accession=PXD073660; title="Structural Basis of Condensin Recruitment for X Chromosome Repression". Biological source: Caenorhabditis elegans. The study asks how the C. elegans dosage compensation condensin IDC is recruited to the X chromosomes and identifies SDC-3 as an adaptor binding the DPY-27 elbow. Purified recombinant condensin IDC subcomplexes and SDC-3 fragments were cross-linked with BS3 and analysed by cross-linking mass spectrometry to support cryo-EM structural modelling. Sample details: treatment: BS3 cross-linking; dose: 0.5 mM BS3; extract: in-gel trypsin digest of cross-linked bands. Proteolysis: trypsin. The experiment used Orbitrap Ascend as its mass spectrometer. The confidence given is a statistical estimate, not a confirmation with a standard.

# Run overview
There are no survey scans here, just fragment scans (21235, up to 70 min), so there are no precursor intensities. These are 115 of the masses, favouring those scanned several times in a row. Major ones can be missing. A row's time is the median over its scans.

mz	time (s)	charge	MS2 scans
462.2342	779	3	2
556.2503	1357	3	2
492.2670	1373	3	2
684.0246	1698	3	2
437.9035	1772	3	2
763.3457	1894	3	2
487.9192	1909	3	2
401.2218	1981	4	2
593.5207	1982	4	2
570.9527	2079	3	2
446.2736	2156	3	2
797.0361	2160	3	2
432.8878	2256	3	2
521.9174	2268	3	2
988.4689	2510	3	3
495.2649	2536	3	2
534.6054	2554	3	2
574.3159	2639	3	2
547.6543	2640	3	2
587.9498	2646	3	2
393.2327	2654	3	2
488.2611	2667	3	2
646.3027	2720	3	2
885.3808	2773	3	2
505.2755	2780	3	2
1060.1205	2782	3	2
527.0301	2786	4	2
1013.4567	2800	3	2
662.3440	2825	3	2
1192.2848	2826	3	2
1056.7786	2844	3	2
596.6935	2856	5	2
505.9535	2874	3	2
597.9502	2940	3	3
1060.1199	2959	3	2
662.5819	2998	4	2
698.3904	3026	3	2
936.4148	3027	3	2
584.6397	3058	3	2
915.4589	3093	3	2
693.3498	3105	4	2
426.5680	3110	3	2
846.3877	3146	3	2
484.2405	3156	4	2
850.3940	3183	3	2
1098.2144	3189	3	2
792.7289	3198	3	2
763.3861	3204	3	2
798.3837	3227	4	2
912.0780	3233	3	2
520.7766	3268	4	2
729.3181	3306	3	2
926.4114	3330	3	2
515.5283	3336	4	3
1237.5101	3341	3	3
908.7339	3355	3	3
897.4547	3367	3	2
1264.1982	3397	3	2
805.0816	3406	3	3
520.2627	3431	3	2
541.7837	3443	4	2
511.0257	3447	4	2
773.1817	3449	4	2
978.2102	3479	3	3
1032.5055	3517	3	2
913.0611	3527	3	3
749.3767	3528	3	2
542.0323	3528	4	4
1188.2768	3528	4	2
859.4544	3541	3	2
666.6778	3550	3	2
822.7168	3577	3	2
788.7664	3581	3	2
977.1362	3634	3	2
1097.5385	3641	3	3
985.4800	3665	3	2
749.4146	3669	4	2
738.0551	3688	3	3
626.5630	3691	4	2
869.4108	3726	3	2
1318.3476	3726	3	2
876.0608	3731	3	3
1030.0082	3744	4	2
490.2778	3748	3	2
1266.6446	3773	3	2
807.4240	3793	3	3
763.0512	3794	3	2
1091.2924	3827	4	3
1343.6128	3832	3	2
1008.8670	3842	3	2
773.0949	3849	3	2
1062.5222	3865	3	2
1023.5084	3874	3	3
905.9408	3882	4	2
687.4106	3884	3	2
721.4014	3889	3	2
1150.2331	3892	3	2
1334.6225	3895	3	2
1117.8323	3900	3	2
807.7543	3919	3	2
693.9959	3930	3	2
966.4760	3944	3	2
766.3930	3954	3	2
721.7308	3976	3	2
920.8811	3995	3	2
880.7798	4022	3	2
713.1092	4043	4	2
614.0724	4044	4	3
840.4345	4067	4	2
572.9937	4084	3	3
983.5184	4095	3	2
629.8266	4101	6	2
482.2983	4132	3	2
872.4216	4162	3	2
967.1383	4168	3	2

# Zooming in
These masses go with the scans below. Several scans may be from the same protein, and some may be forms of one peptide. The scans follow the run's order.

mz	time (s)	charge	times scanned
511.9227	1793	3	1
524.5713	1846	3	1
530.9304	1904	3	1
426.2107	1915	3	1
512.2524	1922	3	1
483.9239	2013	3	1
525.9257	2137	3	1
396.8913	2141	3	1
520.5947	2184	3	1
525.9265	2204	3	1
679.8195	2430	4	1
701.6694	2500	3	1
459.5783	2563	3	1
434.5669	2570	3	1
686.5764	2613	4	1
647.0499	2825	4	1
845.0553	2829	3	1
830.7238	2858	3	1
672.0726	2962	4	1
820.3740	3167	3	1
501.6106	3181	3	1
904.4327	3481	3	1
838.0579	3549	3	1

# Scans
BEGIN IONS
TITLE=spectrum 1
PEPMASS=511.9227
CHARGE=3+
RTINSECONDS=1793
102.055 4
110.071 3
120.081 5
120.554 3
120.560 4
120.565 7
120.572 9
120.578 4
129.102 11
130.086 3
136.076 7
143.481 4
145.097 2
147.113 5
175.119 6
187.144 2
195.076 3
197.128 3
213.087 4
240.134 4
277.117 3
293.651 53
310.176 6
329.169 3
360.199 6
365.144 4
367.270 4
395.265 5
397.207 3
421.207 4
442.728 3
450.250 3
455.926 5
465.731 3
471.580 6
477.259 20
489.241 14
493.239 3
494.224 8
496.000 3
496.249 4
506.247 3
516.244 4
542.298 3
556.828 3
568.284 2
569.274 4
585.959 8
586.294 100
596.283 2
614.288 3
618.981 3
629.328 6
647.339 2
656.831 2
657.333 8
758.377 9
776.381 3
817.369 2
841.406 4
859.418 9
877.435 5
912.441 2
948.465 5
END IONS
Peptide call: EKFEIETAPENAR, 99%
From: Chromosome condensation protein dpy-27 (dpy-27, P48996)
Assignments:
102.06: a1
120.08: imm F
120.57: b2-18^2+
175.12: y1
240.13: b2-18
277.12: int. FE
293.65: y5^2+
329.17: y6^2+
360.20: y3
465.73: b8-18^2+
489.24: y4
506.25: p-17^3+
516.24: b4-18
568.28: y5-18
586.29: y5
629.33: b5-18
647.34: b5
657.33: y6
758.38: y7
776.38: b6
859.42: b7-18
877.44: b7
948.47: b8

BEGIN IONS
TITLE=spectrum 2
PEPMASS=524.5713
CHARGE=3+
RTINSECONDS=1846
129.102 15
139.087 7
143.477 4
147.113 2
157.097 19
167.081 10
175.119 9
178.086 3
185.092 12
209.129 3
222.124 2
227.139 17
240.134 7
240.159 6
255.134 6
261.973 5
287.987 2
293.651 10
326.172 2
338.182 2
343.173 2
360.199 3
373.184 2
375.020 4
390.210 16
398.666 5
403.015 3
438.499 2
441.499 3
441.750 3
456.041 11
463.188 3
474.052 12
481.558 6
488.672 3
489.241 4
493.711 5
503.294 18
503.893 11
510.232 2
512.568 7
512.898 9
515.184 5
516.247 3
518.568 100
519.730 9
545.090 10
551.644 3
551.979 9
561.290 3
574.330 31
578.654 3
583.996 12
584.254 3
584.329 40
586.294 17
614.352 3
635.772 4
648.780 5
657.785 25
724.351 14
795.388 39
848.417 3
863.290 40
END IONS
Against scan 1, this peptide measures about 37.95 Da heavier. Shared peaks include that scan's y1, y3, y4, y5 and y5^2+.
Peptide call: EKFEIETAPENAR and a calcium ion in place of two protons (+37.947 Da), position not fixed by the fragments, 90%
From: Chromosome condensation protein dpy-27 (dpy-27, P48996)
Assignments:
175.12: y1
240.13: b2-18
293.65: y5^2+
343.17: y3-17
360.20: y3
398.67: b6-18^2+
463.19: y8^2+
481.56: y12^3+
489.24: y4
493.71: b8^2+
516.25: b4-18
518.57: p-18^3+
519.73: y9^2+
584.25: y10^2+
586.29: y5
648.78: y11-18^2+
657.79: y11^2+

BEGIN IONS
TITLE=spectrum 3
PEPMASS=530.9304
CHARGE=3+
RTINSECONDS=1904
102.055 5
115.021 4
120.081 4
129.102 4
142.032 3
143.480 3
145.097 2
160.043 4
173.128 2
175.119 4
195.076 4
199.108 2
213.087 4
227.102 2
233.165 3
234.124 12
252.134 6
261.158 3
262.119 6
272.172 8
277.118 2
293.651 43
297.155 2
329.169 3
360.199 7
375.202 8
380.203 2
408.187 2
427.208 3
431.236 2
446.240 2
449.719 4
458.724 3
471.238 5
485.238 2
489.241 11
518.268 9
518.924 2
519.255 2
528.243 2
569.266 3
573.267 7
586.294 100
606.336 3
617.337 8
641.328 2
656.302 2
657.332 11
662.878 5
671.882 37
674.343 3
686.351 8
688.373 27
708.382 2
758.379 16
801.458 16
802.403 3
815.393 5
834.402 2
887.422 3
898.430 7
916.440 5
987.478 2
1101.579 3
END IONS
Peptide call: (cam)-EKFEIETAPENAR, 35%; or EK(cam)FEIETAPENAR, 30%; or E(cam)KFEIETAPENAR, 10%
From: Chromosome condensation protein dpy-27 (dpy-27, P48996), if the peptide is right
Assignments under the best match:
102.06: imm E
120.08: imm F
175.12: y1
199.11: int. PE-28
227.10: int. PE
277.12: int. FE
293.65: y5^2+
297.16: b2-18
329.17: y6^2+
360.20: y3
458.72: b7-18^2+
489.24: y4
569.27: y5-17
573.27: b4-18
586.29: y5
657.33: y6
686.35: b5-18
758.38: y7
815.39: b6-18
887.42: y8
916.44: b7-18
987.48: b8-18

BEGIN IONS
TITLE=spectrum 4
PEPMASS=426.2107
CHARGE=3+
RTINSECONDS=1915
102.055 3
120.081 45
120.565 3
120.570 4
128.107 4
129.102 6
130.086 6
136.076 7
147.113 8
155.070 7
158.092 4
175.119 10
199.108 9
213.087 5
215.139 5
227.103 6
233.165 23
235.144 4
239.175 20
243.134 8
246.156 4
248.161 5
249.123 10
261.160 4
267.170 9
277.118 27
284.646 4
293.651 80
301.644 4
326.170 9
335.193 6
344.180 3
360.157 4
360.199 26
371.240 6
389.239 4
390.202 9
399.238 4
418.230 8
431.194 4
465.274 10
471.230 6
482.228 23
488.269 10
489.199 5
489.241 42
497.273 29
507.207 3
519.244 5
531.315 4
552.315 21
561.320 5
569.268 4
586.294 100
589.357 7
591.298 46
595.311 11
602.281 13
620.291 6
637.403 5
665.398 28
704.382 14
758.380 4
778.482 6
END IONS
Against scan 1, this peptide measures about 257.14 Da lighter. Shared peaks include scan 1's y1, y3, y4, y5, y5^2+ and y7. Moved by the same mass: that scan's b5 to 390.20 (b3 here), b6 to 519.24 (b4 here), b7 to 620.29 (b5 here).
Peptide call: FEIETAPENAR, 99%
From: Chromosome condensation protein dpy-27 (dpy-27, P48996)
Assignments:
102.06: imm E
120.08: imm F
158.09: y1-17
175.12: y1
199.11: int. PE-28
215.14: int. EI-28
227.10: int. PE
243.13: int. EI
246.16: y2
249.12: a2
277.12: b2
284.65: y5-18^2+
293.65: y5^2+
326.17: int. IET-18
344.18: int. IET
360.20: y3
390.20: b3
471.23: y4-18
489.24: y4
519.24: b4
569.27: y5-17
586.29: y5
602.28: b5-18
620.29: b5
758.38: y7

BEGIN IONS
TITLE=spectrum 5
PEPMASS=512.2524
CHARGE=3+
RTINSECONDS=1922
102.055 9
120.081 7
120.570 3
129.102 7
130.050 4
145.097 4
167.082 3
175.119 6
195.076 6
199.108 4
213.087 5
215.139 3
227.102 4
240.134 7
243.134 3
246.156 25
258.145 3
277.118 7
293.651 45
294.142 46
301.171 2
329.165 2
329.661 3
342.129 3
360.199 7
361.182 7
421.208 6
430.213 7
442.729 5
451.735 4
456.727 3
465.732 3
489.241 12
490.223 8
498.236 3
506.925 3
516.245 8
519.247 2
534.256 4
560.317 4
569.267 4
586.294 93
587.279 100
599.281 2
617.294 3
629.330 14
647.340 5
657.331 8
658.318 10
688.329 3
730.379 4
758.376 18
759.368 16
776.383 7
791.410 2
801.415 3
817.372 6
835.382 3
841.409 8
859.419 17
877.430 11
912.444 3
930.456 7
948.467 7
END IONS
Against scan 1, the neutral mass is about 0.99 Da heavier. Shared peaks include scan 1's b5, b6, b7, b8 and y1. Moved by the same mass, divided by the ion's charge: scan 1's y3 to 361.18, y4 to 490.22, y5 to 587.28, y5^2+ to 294.14, y6 to 658.32.
Peptide call: EKFEIETAPEN(deam)AR, 95%
From: Chromosome condensation protein dpy-27 (dpy-27, P48996)
Assignments:
102.06: a1
120.08: imm F
120.57: b2-18^2+
175.12: y1
199.11: int. PE-28
215.14: int. EI-28
227.10: int. PE
240.13: b2-18
243.13: int. EI
246.16: y2
258.15: b2
277.12: int. FE
294.14: y5^2+
329.66: y6^2+
342.13: int. PEN(deam)
361.18: y3
430.21: b7-18^2+
465.73: b8-18^2+
490.22: y4
516.25: b4-18
519.25: int. FEIE
534.26: b4
569.27: y5-18
587.28: y5
629.33: b5-18
647.34: b5
658.32: y6
758.38: b6-18
759.37: y7
776.38: b6
859.42: b7-18
877.43: b7
930.46: b8-18
948.47: b8

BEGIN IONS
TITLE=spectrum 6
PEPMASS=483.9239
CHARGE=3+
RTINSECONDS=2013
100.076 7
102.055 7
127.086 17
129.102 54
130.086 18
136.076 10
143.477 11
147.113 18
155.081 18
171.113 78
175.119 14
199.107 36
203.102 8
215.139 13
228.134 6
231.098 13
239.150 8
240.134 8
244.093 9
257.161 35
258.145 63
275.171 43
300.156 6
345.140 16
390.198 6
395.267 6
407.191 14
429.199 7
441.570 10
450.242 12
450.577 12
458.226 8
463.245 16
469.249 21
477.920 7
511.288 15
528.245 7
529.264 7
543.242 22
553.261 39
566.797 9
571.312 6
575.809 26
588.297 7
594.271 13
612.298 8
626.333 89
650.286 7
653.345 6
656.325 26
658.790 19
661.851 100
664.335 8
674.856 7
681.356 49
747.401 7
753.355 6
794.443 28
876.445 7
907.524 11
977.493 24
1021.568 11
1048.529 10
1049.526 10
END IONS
Peptide call: (+26)-TATENLIKYDQK, 80%
From: Chromosome condensation protein dpy-27 (dpy-27, P48996), if the peptide is right
Assignments:
100.08: a1
102.06: imm E
129.10: y1-18
130.09: y1-17
136.08: imm Y
147.11: y1
171.11: a2
199.11: b2
203.10: int. TE-28
228.13: int. NL
231.10: int. TE
244.09: int. EN
257.16: y2-18
258.15: y2-17
275.17: y2
300.16: b3
345.14: int. TEN
390.20: y3
407.19: int. KYD
429.20: b4
441.57: y11^3+
458.23: int. TENL
477.92: p-18^3+
511.29: y8^2+
543.24: b5
553.26: y4
575.81: y9^2+
588.30: b10^2+
626.33: y10^2+
656.33: b6
661.85: y11^2+
664.34: y5-17
681.36: y5
794.44: y6
907.52: y7
1021.57: y8

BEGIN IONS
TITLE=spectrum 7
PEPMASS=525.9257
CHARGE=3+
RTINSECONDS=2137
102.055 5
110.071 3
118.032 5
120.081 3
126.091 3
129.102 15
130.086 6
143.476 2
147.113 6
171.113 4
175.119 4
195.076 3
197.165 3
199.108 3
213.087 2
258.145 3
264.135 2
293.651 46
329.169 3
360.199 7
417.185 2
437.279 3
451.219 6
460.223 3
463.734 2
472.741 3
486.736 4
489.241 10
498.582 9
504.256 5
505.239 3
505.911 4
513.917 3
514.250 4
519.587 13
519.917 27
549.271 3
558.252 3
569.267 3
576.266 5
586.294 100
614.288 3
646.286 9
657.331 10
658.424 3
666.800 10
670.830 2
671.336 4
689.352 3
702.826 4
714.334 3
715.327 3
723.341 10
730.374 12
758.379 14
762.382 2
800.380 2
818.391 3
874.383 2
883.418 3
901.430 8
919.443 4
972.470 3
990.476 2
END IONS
Against scan 1, the neutral mass is about 42.01 Da heavier. Shared peaks include that scan's y1, y3, y4, y5, y5^2+, y6, y6^2+ and y7. Shifted by that mass: scan 1's b5 to 689.35, b6 to 818.39, b7 to 919.44, b8 to 990.48.
Peptide call: (ac)-EKFEIETAPENAR, 85%
From: Chromosome condensation protein dpy-27 (dpy-27, P48996)
Assignments:
102.06: imm E
120.08: imm F
175.12: y1
293.65: y5^2+
329.17: y6^2+
360.20: y3
451.22: b7-18^2+
460.22: b7^2+
486.74: b8-18^2+
489.24: y4
558.25: b4-18
569.27: y5-17
576.27: b4
586.29: y5
657.33: y6
671.34: b5-18
689.35: b5
758.38: y7
800.38: b6-18
818.39: b6
901.43: b7-18
919.44: b7
972.47: b8-18
990.48: b8

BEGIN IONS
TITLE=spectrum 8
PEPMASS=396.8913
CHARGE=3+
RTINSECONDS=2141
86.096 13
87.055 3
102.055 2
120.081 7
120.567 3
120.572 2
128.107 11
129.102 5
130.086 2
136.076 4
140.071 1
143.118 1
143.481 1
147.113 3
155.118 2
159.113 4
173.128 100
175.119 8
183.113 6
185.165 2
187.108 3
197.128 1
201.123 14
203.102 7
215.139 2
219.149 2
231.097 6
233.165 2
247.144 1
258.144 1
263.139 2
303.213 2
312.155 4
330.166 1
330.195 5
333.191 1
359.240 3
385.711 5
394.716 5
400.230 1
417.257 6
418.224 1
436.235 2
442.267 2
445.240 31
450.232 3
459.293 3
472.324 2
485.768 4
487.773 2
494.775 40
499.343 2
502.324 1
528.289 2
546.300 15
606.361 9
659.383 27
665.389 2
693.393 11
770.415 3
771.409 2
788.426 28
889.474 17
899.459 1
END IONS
Peptide call: SIVTELENKR, 99%
From: Chromosome condensation protein dpy-27 (dpy-27, P48996)
Assignments:
86.10: imm L/I
87.06: imm N
102.06: imm E
173.13: a2
175.12: y1
183.11: b2-18
201.12: b2
203.10: int. TE-28
231.10: int. TE
303.21: y2
312.16: int. VTE-18
330.17: int. VTE
330.20: y5^2+
385.71: y6-18^2+
394.72: y6^2+
400.23: y3-17
417.26: y3
436.24: y7-18^2+
445.24: y7^2+
485.77: y8-18^2+
494.78: y8^2+
528.29: y4-18
546.30: y4
659.38: y5
770.42: y6-18
788.43: y6
889.47: y7

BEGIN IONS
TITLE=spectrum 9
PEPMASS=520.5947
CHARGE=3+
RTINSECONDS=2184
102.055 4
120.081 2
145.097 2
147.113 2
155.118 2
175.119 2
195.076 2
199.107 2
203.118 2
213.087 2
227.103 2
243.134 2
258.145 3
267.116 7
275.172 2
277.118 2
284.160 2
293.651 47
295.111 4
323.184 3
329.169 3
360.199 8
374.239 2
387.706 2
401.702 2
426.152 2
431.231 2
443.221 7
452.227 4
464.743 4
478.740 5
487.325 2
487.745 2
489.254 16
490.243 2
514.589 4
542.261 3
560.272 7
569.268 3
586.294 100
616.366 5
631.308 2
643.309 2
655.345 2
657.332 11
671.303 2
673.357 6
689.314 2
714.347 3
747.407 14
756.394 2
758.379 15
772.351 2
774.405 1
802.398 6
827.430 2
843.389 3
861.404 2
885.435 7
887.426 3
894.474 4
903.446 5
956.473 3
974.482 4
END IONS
Against scan 1, the neutral mass is about 26.02 Da heavier. The peaks in common include that scan's y1, y3, y5, y5^2+, y6, y6^2+ and y7. Shifted by that mass: that scan's b5 to 673.36, b6 to 802.40, b7 to 903.45, b8 to 974.48.
Peptide call: (+26)-EKFEIETAPENAR, 75%
From: Chromosome condensation protein dpy-27 (dpy-27, P48996), if the peptide is right
Assignments:
102.06: imm E
120.08: imm F
175.12: y1
199.11: int. PE-28
227.10: int. PE
243.13: int. EI
277.12: int. FE
284.16: b2
293.65: y5^2+
329.17: y6^2+
360.20: y3
401.70: b6^2+
431.23: b3
443.22: b7-18^2+
452.23: b7^2+
478.74: b8-18^2+
487.75: b8^2+
514.59: p-18^3+
542.26: b4-18
560.27: b4
569.27: y5-17
586.29: y5
655.35: b5-18
657.33: y6
673.36: b5
758.38: y7
774.41: a6
802.40: b6
885.44: b7-18
887.43: y8
903.45: b7
956.47: b8-18
974.48: b8

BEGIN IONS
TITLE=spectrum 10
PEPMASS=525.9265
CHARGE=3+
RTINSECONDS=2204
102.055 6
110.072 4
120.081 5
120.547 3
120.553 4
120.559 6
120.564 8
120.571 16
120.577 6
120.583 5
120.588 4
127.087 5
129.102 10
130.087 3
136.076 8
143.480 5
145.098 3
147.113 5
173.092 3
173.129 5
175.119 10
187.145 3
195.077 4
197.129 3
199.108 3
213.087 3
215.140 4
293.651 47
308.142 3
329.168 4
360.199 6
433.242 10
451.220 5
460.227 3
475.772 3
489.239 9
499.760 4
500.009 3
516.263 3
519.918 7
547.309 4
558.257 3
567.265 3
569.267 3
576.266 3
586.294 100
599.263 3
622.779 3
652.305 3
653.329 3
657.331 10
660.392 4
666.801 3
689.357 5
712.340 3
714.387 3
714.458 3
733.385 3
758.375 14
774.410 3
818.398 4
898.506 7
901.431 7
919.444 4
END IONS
The same precursor as scan 7. Shared peaks include scan 7's y1, y3, y4, y5, y5^2+, y6, y6^2+ and y7.
Peptide call: (ac)-EKFEIETAPENAR, 80%
From: Chromosome condensation protein dpy-27 (dpy-27, P48996), if the peptide is right
Assignments:
102.06: imm E
120.08: imm F
145.10: int. TA-28
173.09: int. TA
175.12: y1
293.65: y5^2+
329.17: y6^2+
360.20: y3
451.22: b7-18^2+
460.23: b7^2+
489.24: y4
519.92: p-18^3+
558.26: b4-18
569.27: y5-17
576.27: b4
586.29: y5
657.33: y6
689.36: b5
758.38: y7
818.40: b6
901.43: b7-18
919.44: b7

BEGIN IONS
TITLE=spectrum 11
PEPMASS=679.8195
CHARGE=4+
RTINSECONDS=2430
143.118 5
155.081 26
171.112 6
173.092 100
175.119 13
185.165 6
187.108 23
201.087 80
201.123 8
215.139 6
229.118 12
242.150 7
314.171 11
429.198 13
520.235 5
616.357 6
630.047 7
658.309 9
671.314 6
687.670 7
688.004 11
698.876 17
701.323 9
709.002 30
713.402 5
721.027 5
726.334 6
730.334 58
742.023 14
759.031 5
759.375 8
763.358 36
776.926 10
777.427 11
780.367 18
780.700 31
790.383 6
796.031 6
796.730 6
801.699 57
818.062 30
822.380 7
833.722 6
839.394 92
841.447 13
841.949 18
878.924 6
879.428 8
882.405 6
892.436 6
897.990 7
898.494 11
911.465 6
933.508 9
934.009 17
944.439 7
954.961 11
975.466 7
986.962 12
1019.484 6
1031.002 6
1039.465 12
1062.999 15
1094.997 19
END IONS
Peptide call: AELDVSESELKDM(ox)TIMM(diox)EQGQKR, 50%; or AELDVSESELKDM(ox)TIM(diox)MEQGQKR, 30%; or AELDVSESELKDMTIM(diox)M(ox)EQGQKR, 5%
From: Chromosome condensation protein dpy-27 (dpy-27, P48996)
Assignments under the best match:
173.09: a2
175.12: y1
187.11: int. VS
201.09: b2
201.12: int. LD-28
215.14: int. TI
229.12: int. LD
314.17: b3
429.20: b4
520.24: y8^2+
616.36: y5
658.31: y16^3+
701.32: y17^3+
726.33: b7-18
730.33: y18^3+
763.36: y19^3+
790.38: y13-64^2+
801.70: y20^3+
822.38: y13^2+
839.39: b15^2+
878.92: y14^2+
879.43: y14^2+ isotope
882.41: y22^3+
954.96: y16-64^2+
986.96: y16^2+
1039.47: y8
1063.00: y18-64^2+
1095.00: y18^2+

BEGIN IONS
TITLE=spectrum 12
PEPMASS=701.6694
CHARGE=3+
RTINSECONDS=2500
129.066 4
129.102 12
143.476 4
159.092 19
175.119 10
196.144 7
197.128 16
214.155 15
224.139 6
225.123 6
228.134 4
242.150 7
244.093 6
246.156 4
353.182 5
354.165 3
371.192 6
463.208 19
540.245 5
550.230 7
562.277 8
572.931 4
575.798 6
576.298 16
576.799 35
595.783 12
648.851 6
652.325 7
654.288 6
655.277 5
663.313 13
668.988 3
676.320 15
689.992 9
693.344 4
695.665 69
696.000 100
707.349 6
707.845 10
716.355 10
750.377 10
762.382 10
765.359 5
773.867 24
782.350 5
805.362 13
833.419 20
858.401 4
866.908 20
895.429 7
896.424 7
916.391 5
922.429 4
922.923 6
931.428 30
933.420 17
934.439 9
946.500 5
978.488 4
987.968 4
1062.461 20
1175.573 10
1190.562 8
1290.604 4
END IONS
Peptide call: QLEWDQLKEQENVC(cam)QR, 99%
From: Chromosome condensation protein dpy-27 (dpy-27, P48996)
Assignments:
159.09: imm W
175.12: y1
214.16: a2
224.14: b2-18
225.12: b2-17
242.15: b2
244.09: int. DQ
353.18: b3-18
354.17: b3-17
371.19: b3
463.21: y3
540.25: b4-17
562.28: y4
595.78: y9^2+
652.33: y10^2+
654.29: b5-18
655.28: b5-17
676.32: y5
695.67: p-18^3+
696.00: p-17^3+
707.35: y11-18^2+
707.85: y11-17^2+
716.36: y11^2+
765.36: y12-17^2+
773.87: y12^2+
782.35: b6-18
805.36: y6
858.40: y13-17^2+
866.91: y13^2+
895.43: b7-18
916.39: y7-17
922.43: y14-18^2+
922.92: y14-17^2+
931.43: y14^2+
933.42: y7
987.97: y15^2+
1062.46: y8
1190.56: y9

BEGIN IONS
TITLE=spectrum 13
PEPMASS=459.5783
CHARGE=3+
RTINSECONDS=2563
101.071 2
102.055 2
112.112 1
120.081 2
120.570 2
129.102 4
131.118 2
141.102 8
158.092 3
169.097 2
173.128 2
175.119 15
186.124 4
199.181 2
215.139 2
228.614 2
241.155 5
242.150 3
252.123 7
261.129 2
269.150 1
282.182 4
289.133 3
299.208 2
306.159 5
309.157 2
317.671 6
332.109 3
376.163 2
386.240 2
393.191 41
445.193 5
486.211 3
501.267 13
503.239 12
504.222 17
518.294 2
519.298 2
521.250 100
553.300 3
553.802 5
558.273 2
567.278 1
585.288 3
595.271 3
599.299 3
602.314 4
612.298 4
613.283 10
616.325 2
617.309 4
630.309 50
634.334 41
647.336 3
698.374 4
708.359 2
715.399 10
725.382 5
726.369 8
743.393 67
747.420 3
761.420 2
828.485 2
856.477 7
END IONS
Peptide call: (cam)-KLSDELLQSMR, 65%; or K(cam)LSDELLQSMR, 25%
From: Chromosome condensation protein dpy-27 (dpy-27, P48996)
Assignments under the best match:
101.07: imm Q
102.06: imm E
141.10: b2-18^2+
158.09: y1-17
175.12: y1
186.12: b1
242.15: int. LQ
252.12: y4-18^2+
261.13: y4^2+
282.18: b2-17
289.13: y2-17
299.21: b2
306.16: y2
309.16: y5-17^2+
317.67: y5^2+
332.11: int. SDE
376.16: y3-17
386.24: b3
393.19: y3
445.19: int. LSDE
501.27: b4
503.24: y4-18
504.22: y4-17
521.25: y4
602.31: a5
612.30: b5-18
613.28: b5-17
616.33: y5-18
617.31: y5-17
630.31: b5
634.33: y5
715.40: a6
725.38: b6-18
726.37: b6-17
743.39: b6
747.42: y6
828.49: a7
856.48: b7

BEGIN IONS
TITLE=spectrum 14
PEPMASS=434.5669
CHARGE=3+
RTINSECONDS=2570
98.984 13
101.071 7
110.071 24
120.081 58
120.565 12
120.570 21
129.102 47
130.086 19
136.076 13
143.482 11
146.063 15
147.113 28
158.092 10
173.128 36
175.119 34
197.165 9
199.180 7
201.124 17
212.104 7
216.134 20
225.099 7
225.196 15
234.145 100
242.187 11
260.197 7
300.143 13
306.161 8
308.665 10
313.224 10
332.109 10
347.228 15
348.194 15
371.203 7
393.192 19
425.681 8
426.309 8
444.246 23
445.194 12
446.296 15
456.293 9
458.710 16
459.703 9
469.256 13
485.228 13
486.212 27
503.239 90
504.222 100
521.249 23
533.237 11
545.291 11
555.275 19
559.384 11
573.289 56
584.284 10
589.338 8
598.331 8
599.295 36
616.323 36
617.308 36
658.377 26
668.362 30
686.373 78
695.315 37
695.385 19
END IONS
Peptide call: unassigned

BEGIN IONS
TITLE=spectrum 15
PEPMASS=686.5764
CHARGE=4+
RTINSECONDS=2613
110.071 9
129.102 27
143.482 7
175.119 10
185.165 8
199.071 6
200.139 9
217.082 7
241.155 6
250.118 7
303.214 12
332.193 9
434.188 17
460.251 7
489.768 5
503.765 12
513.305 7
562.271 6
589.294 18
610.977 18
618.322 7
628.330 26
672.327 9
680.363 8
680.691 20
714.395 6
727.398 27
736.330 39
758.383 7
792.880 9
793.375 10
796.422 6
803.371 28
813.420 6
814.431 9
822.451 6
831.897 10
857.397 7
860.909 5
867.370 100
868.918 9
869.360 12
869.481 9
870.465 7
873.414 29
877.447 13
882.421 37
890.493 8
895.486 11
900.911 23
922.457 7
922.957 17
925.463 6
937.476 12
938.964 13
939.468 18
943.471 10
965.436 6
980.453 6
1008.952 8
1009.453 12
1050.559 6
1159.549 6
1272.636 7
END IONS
Peptide call: AKAELDVSESELKDM(ox)TIMM(ox)EQGQK, 90%; or AKAELDVSESELKDM(ox)TIM(ox)MEQGQK, 5%
From: Chromosome condensation protein dpy-27 (dpy-27, P48996)
Assignments under the best match:
129.10: y1-18
199.07: int. SE-18
200.14: b2
217.08: int. SE
332.19: y3
434.19: y7^2+
460.25: y4
513.31: b5
589.29: y5
628.33: b6
672.33: y6-64
727.40: b7
736.33: y6
758.38: b14^2+
792.88: y13^2+
793.38: y13^2+ isotope
796.42: b8-18
803.37: y7-64
814.43: b8
831.90: b15^2+
857.40: y14^2+
867.37: y7
868.92: y15-64^2+
873.41: b16-18^2+
882.42: b16^2+
900.91: y15^2+
925.46: b9-18
938.96: b17^2+
939.47: b17^2+ isotope
943.47: b9
965.44: y16^2+
980.45: y8
1008.95: y17^2+
1009.45: y17^2+ isotope
1159.55: b11
1272.64: b12

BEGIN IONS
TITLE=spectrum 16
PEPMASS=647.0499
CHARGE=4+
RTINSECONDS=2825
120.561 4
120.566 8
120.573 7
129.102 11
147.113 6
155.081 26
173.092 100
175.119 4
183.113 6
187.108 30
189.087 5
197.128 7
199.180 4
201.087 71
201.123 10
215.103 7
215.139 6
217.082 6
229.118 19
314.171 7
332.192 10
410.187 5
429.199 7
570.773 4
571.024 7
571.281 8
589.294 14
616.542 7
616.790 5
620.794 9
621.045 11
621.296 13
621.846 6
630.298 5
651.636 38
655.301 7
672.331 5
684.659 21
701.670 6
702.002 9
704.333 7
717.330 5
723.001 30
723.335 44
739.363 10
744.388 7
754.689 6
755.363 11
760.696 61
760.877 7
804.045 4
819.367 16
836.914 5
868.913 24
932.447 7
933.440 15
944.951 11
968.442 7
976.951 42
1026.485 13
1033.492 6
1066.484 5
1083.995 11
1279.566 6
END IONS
Peptide call: not identified

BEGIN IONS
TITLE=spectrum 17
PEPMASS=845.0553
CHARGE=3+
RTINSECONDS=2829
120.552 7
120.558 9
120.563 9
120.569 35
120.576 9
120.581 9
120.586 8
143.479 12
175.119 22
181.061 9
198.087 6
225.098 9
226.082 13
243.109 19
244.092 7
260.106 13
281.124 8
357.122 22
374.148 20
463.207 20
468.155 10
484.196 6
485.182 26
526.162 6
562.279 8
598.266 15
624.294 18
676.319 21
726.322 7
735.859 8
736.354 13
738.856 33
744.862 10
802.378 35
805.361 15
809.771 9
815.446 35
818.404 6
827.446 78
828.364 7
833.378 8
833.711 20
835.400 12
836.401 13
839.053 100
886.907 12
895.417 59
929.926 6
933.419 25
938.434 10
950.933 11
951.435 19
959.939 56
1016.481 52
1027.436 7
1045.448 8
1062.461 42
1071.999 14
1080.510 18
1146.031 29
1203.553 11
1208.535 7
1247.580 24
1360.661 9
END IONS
Compared with scan 12, this peptide measures about 430.16 Da heavier. The peaks in common include scan 12's y1, y3, y4, y5, y6, y7 and y8.
Peptide call: QNMQLEWDQLK(cam)EQENVC(cam)QR, 90%
From: Chromosome condensation protein dpy-27 (dpy-27, P48996)
Assignments:
175.12: y1
225.10: b2-18
226.08: b2-17
243.11: b2
244.09: int. DQ
260.11: int. MQ
357.12: b3-17
374.15: b3
463.21: y3
484.20: b4-18
485.18: b4-17
562.28: y4
598.27: b5-17
624.29: y9^2+
676.32: y5
726.32: b6-18
735.86: y11-18^2+
736.35: b11^2+
744.86: y11^2+
802.38: y12^2+
805.36: y6
839.05: p-18^3+
886.91: y13-17^2+
895.42: y13^2+
933.42: y7
950.93: y14-18^2+
951.44: y14-17^2+
959.94: y14^2+
1016.48: y15^2+
1027.44: b8-18
1045.45: b8
1062.46: y8
1072.00: y16-17^2+
1080.51: y16^2+
1146.03: y17^2+
1247.58: y9
1360.66: y10

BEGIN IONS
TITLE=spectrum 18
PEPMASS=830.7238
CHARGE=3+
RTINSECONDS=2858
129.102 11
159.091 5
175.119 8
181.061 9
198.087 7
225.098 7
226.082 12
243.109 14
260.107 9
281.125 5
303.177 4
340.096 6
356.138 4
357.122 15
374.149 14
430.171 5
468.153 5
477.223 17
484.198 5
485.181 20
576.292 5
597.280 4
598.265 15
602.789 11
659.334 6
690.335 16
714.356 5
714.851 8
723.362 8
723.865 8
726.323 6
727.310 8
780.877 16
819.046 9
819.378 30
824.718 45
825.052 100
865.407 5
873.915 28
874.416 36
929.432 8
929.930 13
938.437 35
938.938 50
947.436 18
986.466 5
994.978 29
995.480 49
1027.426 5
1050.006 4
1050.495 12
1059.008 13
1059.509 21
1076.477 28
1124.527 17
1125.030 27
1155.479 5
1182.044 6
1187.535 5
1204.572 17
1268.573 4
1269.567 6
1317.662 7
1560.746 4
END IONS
Relative to scan 17, this peptide measures about 42.99 Da lighter. Recurring here: scan 17's b2, b3 and y1. Moved by the same mass, divided by the ion's charge: that scan's y9 to 1204.57, y9^2+ to 602.79, y10 to 1317.66, y11^2+ to 723.36, y12^2+ to 780.88.
Peptide call: QNMQLEWDQLKEQENVC(pam)QR, 90%
From: Chromosome condensation protein dpy-27 (dpy-27, P48996)
Assignments:
159.09: imm W
175.12: y1
225.10: b2-18
226.08: b2-17
243.11: b2
260.11: int. MQ
303.18: y2
356.14: b3-18
357.12: b3-17
374.15: b3
430.17: int. WDQ
477.22: y3
484.20: b4-18
485.18: b4-17
576.29: y4
597.28: b5-18
598.27: b5-17
602.79: y9^2+
659.33: y10^2+
690.34: y5
714.36: y11-18^2+
714.85: y11-17^2+
723.36: y11^2+
723.87: y11^2+ isotope
726.32: b6-18
727.31: b6-17
780.88: y12^2+
819.38: y6
824.72: p-18^3+
825.05: p-17^3+
865.41: y13-17^2+
873.92: y13^2+
874.42: y13^2+ isotope
929.43: y7-18
929.93: y14-17^2+
938.44: y14^2+
938.94: y14^2+ isotope
947.44: y7
986.47: y15-17^2+
994.98: y15^2+
995.48: y15^2+ isotope
1027.43: b8-18
1050.01: y16-18^2+
1050.50: y16-17^2+
1059.01: y16^2+
1059.51: y16^2+ isotope
1076.48: y8
1124.53: y17^2+
1125.03: y17^2+ isotope
1155.48: b9-18
1204.57: y9
1268.57: b10-18
1269.57: b10-17
1317.66: y10
1560.75: y12

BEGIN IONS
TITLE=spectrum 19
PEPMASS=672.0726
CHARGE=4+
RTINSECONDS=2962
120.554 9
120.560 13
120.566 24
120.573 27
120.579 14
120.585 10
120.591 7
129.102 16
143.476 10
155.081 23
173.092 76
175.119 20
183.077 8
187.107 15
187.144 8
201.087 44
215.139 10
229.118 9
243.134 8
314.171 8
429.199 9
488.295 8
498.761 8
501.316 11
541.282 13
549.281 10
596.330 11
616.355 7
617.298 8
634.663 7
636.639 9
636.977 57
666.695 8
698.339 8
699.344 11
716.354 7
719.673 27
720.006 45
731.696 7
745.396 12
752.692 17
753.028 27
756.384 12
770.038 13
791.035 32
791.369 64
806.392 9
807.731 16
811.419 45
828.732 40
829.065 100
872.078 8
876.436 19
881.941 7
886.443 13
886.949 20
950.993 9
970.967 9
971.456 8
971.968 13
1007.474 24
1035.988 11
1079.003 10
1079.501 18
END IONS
Peptide call: AELDVSESELKDM(ox)TIMMEQGQKR with an M+1 precursor, 95%
From: Chromosome condensation protein dpy-27 (dpy-27, P48996)
Assignments:
173.09: a2
175.12: y1
183.08: b2-18
201.09: b2
314.17: b3
429.20: b4
488.30: y4
616.36: y5
719.67: y18^3+
720.01: y18^3+ isotope
745.40: y6
752.69: y19^3+
753.03: y19^3+ isotope
791.04: y20^3+
791.37: y20^3+ isotope
806.39: y13^2+
828.73: y21^3+
829.07: y21^3+ isotope
876.44: y7
970.97: y16^2+
1007.47: y8
1079.00: y18^2+
1079.50: y18^2+ isotope

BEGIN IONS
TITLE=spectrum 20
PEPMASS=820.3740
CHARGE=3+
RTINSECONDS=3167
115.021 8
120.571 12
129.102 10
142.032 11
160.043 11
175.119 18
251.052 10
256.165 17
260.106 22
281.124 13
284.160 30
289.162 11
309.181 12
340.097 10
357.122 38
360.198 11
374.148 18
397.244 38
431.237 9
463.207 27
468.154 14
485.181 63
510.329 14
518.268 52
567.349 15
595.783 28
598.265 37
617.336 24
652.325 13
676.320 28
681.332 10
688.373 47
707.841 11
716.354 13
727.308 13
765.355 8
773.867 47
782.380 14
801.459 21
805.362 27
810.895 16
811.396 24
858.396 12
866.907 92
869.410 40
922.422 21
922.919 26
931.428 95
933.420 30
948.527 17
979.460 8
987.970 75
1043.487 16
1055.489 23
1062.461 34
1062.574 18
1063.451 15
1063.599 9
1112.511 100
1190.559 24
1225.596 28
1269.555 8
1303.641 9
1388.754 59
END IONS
Compared with scan 17, this peptide measures about 74.04 Da lighter. Recurring here: that scan's y1, y3, y5, y6, y7 and y8.
Peptide call: (pyro)-QNMQLEWDQLKEQENVC(cam)QR, 99%
From: Chromosome condensation protein dpy-27 (dpy-27, P48996)
Assignments:
175.12: y1
260.11: int. MQ
340.10: b3-17
357.12: b3
374.15: int. NMQ
463.21: y3
468.15: b4-17
485.18: b4
595.78: y9^2+
598.27: b5
652.33: y10^2+
676.32: y5
707.84: y11-17^2+
716.35: y11^2+
727.31: b6
765.36: y12-17^2+
773.87: y12^2+
805.36: y6
858.40: y13-17^2+
866.91: y13^2+
922.42: y14-18^2+
922.92: y14-17^2+
931.43: y14^2+
933.42: y7
979.46: y15-17^2+
987.97: y15^2+
1043.49: y16-17^2+
1062.46: y8
1190.56: y9
1269.56: b10
1303.64: y10

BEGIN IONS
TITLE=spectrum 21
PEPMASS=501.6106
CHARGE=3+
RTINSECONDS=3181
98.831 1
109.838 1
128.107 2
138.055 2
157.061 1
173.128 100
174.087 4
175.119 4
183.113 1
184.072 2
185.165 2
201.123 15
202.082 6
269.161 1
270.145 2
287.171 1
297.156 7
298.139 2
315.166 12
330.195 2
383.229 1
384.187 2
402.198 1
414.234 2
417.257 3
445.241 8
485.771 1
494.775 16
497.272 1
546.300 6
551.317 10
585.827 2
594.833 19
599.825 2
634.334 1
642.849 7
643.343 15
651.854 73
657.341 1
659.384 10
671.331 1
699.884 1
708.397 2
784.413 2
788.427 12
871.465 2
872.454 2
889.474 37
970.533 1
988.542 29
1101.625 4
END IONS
Against scan 8, the neutral mass is about 314.16 Da heavier. Shared peaks include that scan's y3, y4, y5, y5^2+, y6, y7, y7^2+ and y8^2+.
Peptide call: SLNSIVTELENKR, 99%
From: Chromosome condensation protein dpy-27 (dpy-27, P48996)
Assignments:
173.13: a2
174.09: int. NS-28
175.12: y1
183.11: b2-18
184.07: int. NS-18
201.12: b2
202.08: int. NS
287.17: a3
297.16: b3-18
298.14: b3-17
315.17: b3
330.20: y5^2+
384.19: b4-18
402.20: b4
414.23: int. NSIV
417.26: y3
445.24: y7^2+
485.77: y8-18^2+
494.78: y8^2+
497.27: b5-18
546.30: y4
551.32: y9^2+
585.83: y10-18^2+
594.83: y10^2+
642.85: y11-18^2+
643.34: y11-17^2+
651.85: y11^2+
659.38: y5
699.88: y12-17^2+
708.40: y12^2+
788.43: y6
871.47: y7-18
872.45: y7-17
889.47: y7
970.53: y8-18
988.54: y8
1101.63: y9

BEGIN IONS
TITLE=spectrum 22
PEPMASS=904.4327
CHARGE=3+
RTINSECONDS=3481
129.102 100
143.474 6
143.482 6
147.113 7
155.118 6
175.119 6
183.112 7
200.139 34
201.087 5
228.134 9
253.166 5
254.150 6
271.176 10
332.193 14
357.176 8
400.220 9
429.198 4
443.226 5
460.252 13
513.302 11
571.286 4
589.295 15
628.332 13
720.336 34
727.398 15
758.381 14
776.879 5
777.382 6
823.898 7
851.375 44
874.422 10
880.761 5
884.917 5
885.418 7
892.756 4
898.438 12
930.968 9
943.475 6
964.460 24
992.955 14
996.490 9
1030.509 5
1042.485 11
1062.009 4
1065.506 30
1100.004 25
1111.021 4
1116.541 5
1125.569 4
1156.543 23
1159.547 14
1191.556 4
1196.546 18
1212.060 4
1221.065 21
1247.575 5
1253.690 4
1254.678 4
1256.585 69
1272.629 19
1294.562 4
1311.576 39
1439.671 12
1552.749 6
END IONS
Against scan 15, this peptide measures about 32.00 Da lighter. The peaks in common include scan 15's b7, b9, b11, b12, b14^2+, y3, y4 and y5. Moved by the same mass, divided by the ion's charge: scan 15's y13^2+ to 776.88, y15^2+ to 884.92, y17^2+ to 992.96.
Peptide call: AKAELDVSESELKDMTIMMEQGQK, 99%
From: Chromosome condensation protein dpy-27 (dpy-27, P48996)
Assignments:
129.10: y1-18
147.11: y1
183.11: b2-17
200.14: b2
201.09: int. AE
253.17: b3-18
254.15: b3-17
271.18: b3
332.19: y3
400.22: b4
429.20: int. AELD
443.23: y4-17
460.25: y4
513.30: b5
571.29: y5-18
589.30: y5
628.33: b6
720.34: y6
727.40: b7
758.38: b14^2+
776.88: y13^2+
777.38: y13^2+ isotope
823.90: b15^2+
851.38: y7
874.42: b16^2+
880.76: y23^3+
884.92: y15^2+
885.42: y15^2+ isotope
898.44: p-18^3+
930.97: b17^2+
943.48: b9
964.46: y8
992.96: y17^2+
996.49: b18^2+
1030.51: b10
1042.49: y18^2+
1062.01: b19^2+
1065.51: y9
1100.00: y19^2+
1156.54: y20^2+
1159.55: b11
1196.55: y10
1212.06: y21-18^2+
1221.07: y21^2+
1247.58: y22-18^2+
1256.59: y22^2+
1272.63: b12
1311.58: y11
1439.67: y12
1552.75: y13

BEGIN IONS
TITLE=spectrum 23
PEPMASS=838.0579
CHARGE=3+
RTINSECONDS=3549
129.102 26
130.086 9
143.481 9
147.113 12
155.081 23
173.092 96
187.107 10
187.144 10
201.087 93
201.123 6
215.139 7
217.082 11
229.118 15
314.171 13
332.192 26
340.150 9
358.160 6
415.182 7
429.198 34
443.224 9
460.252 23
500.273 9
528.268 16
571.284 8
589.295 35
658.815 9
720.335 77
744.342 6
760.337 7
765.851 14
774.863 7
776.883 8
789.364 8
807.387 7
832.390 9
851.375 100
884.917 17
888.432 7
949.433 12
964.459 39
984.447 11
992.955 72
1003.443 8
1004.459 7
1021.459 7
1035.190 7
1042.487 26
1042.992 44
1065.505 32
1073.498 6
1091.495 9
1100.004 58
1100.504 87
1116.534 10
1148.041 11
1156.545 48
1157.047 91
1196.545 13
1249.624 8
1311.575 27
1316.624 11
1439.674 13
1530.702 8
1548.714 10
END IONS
Relative to scan 22, this peptide measures about 199.12 Da lighter. The peaks in common include scan 22's y11, y12, y13^2+, y15^2+, y17^2+, y18^2+, y19^2+ and y20^2+. Shifted by that mass: that scan's b5 to 314.17 (b3 here), b6 to 429.20 (b4 here), b7 to 528.27 (b5 here), b9 to 744.34 (b7 here), b12 to 1073.50 (b10 here).
Peptide call: AELDVSESELKDMTIMMEQGQK, 99%
From: Chromosome condensation protein dpy-27 (dpy-27, P48996)
Assignments:
129.10: y1-18
130.09: y1-17
147.11: y1
173.09: a2
187.11: int. VS
187.14: int. TI-28
201.09: b2
201.12: int. LD-28
215.14: int. TI
217.08: int. SE
229.12: int. LD
314.17: b3
332.19: y3
340.15: int. ELD-18
358.16: int. ELD
429.20: b4
443.22: y4-17
460.25: y4
500.27: a5
528.27: b5
571.28: y5-18
589.30: y5
658.82: b12^2+
720.34: y6
744.34: b7
765.85: b14-18^2+
774.86: b14^2+
776.88: y13^2+
832.39: p-17^3+
851.38: y7
884.92: y15^2+
949.43: y16^2+
964.46: y8
984.45: y17-17^2+
992.96: y17^2+
1042.49: y18^2+
1042.99: y18^2+ isotope
1065.51: y9
1073.50: b10
1091.50: y19-17^2+
1100.00: y19^2+
1100.50: y19^2+ isotope
1148.04: y20-17^2+
1156.55: y20^2+
1157.05: y20^2+ isotope
1196.55: y10
1311.58: y11
1316.62: b12
1439.67: y12
1530.70: b14-18
1548.71: b14

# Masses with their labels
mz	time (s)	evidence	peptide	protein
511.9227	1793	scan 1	EKFEIETAPENAR	dpy-27
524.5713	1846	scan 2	EKFEIETAPENAR plus a calcium ion in place of two protons (+37.947 Da), site not determined	dpy-27
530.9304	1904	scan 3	(cam)-EKFEIETAPENAR (only a guess)	dpy-27, if the peptide is right
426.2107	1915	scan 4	FEIETAPENAR	dpy-27
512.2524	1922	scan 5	EKFEIETAPEN(deam)AR	dpy-27
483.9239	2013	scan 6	(+26)-TATENLIKYDQK (uncertain)	dpy-27, if the peptide is right
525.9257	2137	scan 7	(ac)-EKFEIETAPENAR	dpy-27
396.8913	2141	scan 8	SIVTELENKR	dpy-27
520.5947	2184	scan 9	(+26)-EKFEIETAPENAR (uncertain)	dpy-27, if the peptide is right
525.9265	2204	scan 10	(ac)-EKFEIETAPENAR (uncertain)	dpy-27, if the peptide is right
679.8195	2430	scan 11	AELDVSESELKDM(ox)TIMM(diox)EQGQKR (site uncertain)	dpy-27
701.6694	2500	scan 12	QLEWDQLKEQENVC(cam)QR	dpy-27
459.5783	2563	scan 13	(cam)-KLSDELLQSMR (site uncertain)	dpy-27
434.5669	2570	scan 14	unlabelled	-
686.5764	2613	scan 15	AKAELDVSESELKDM(ox)TIMM(ox)EQGQK (site uncertain)	dpy-27
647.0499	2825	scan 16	unlabelled	-
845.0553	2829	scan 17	QNMQLEWDQLK(cam)EQENVC(cam)QR	dpy-27
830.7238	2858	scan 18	QNMQLEWDQLKEQENVC(pam)QR	dpy-27
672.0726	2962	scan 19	AELDVSESELKDM(ox)TIMMEQGQKR with an M+1 precursor	dpy-27
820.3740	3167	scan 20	(pyro)-QNMQLEWDQLKEQENVC(cam)QR	dpy-27
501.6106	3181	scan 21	SLNSIVTELENKR	dpy-27
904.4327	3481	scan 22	AKAELDVSESELKDMTIMMEQGQK	dpy-27
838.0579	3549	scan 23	AELDVSESELKDMTIMMEQGQK	dpy-27

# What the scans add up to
- Scans 1, 2, 4, 5, 7, 8, 11, 12, 13, 15, 17, 18, 19, 20, 21, 22 and 23: 10 peptides of Chromosome condensation protein dpy-27 (dpy-27, P48996). These scans cover residues 380-392, 433-445, 449-467 and 493-528 of its 1469 residues. Scans 3, 6, 9 and 10 may belong here too.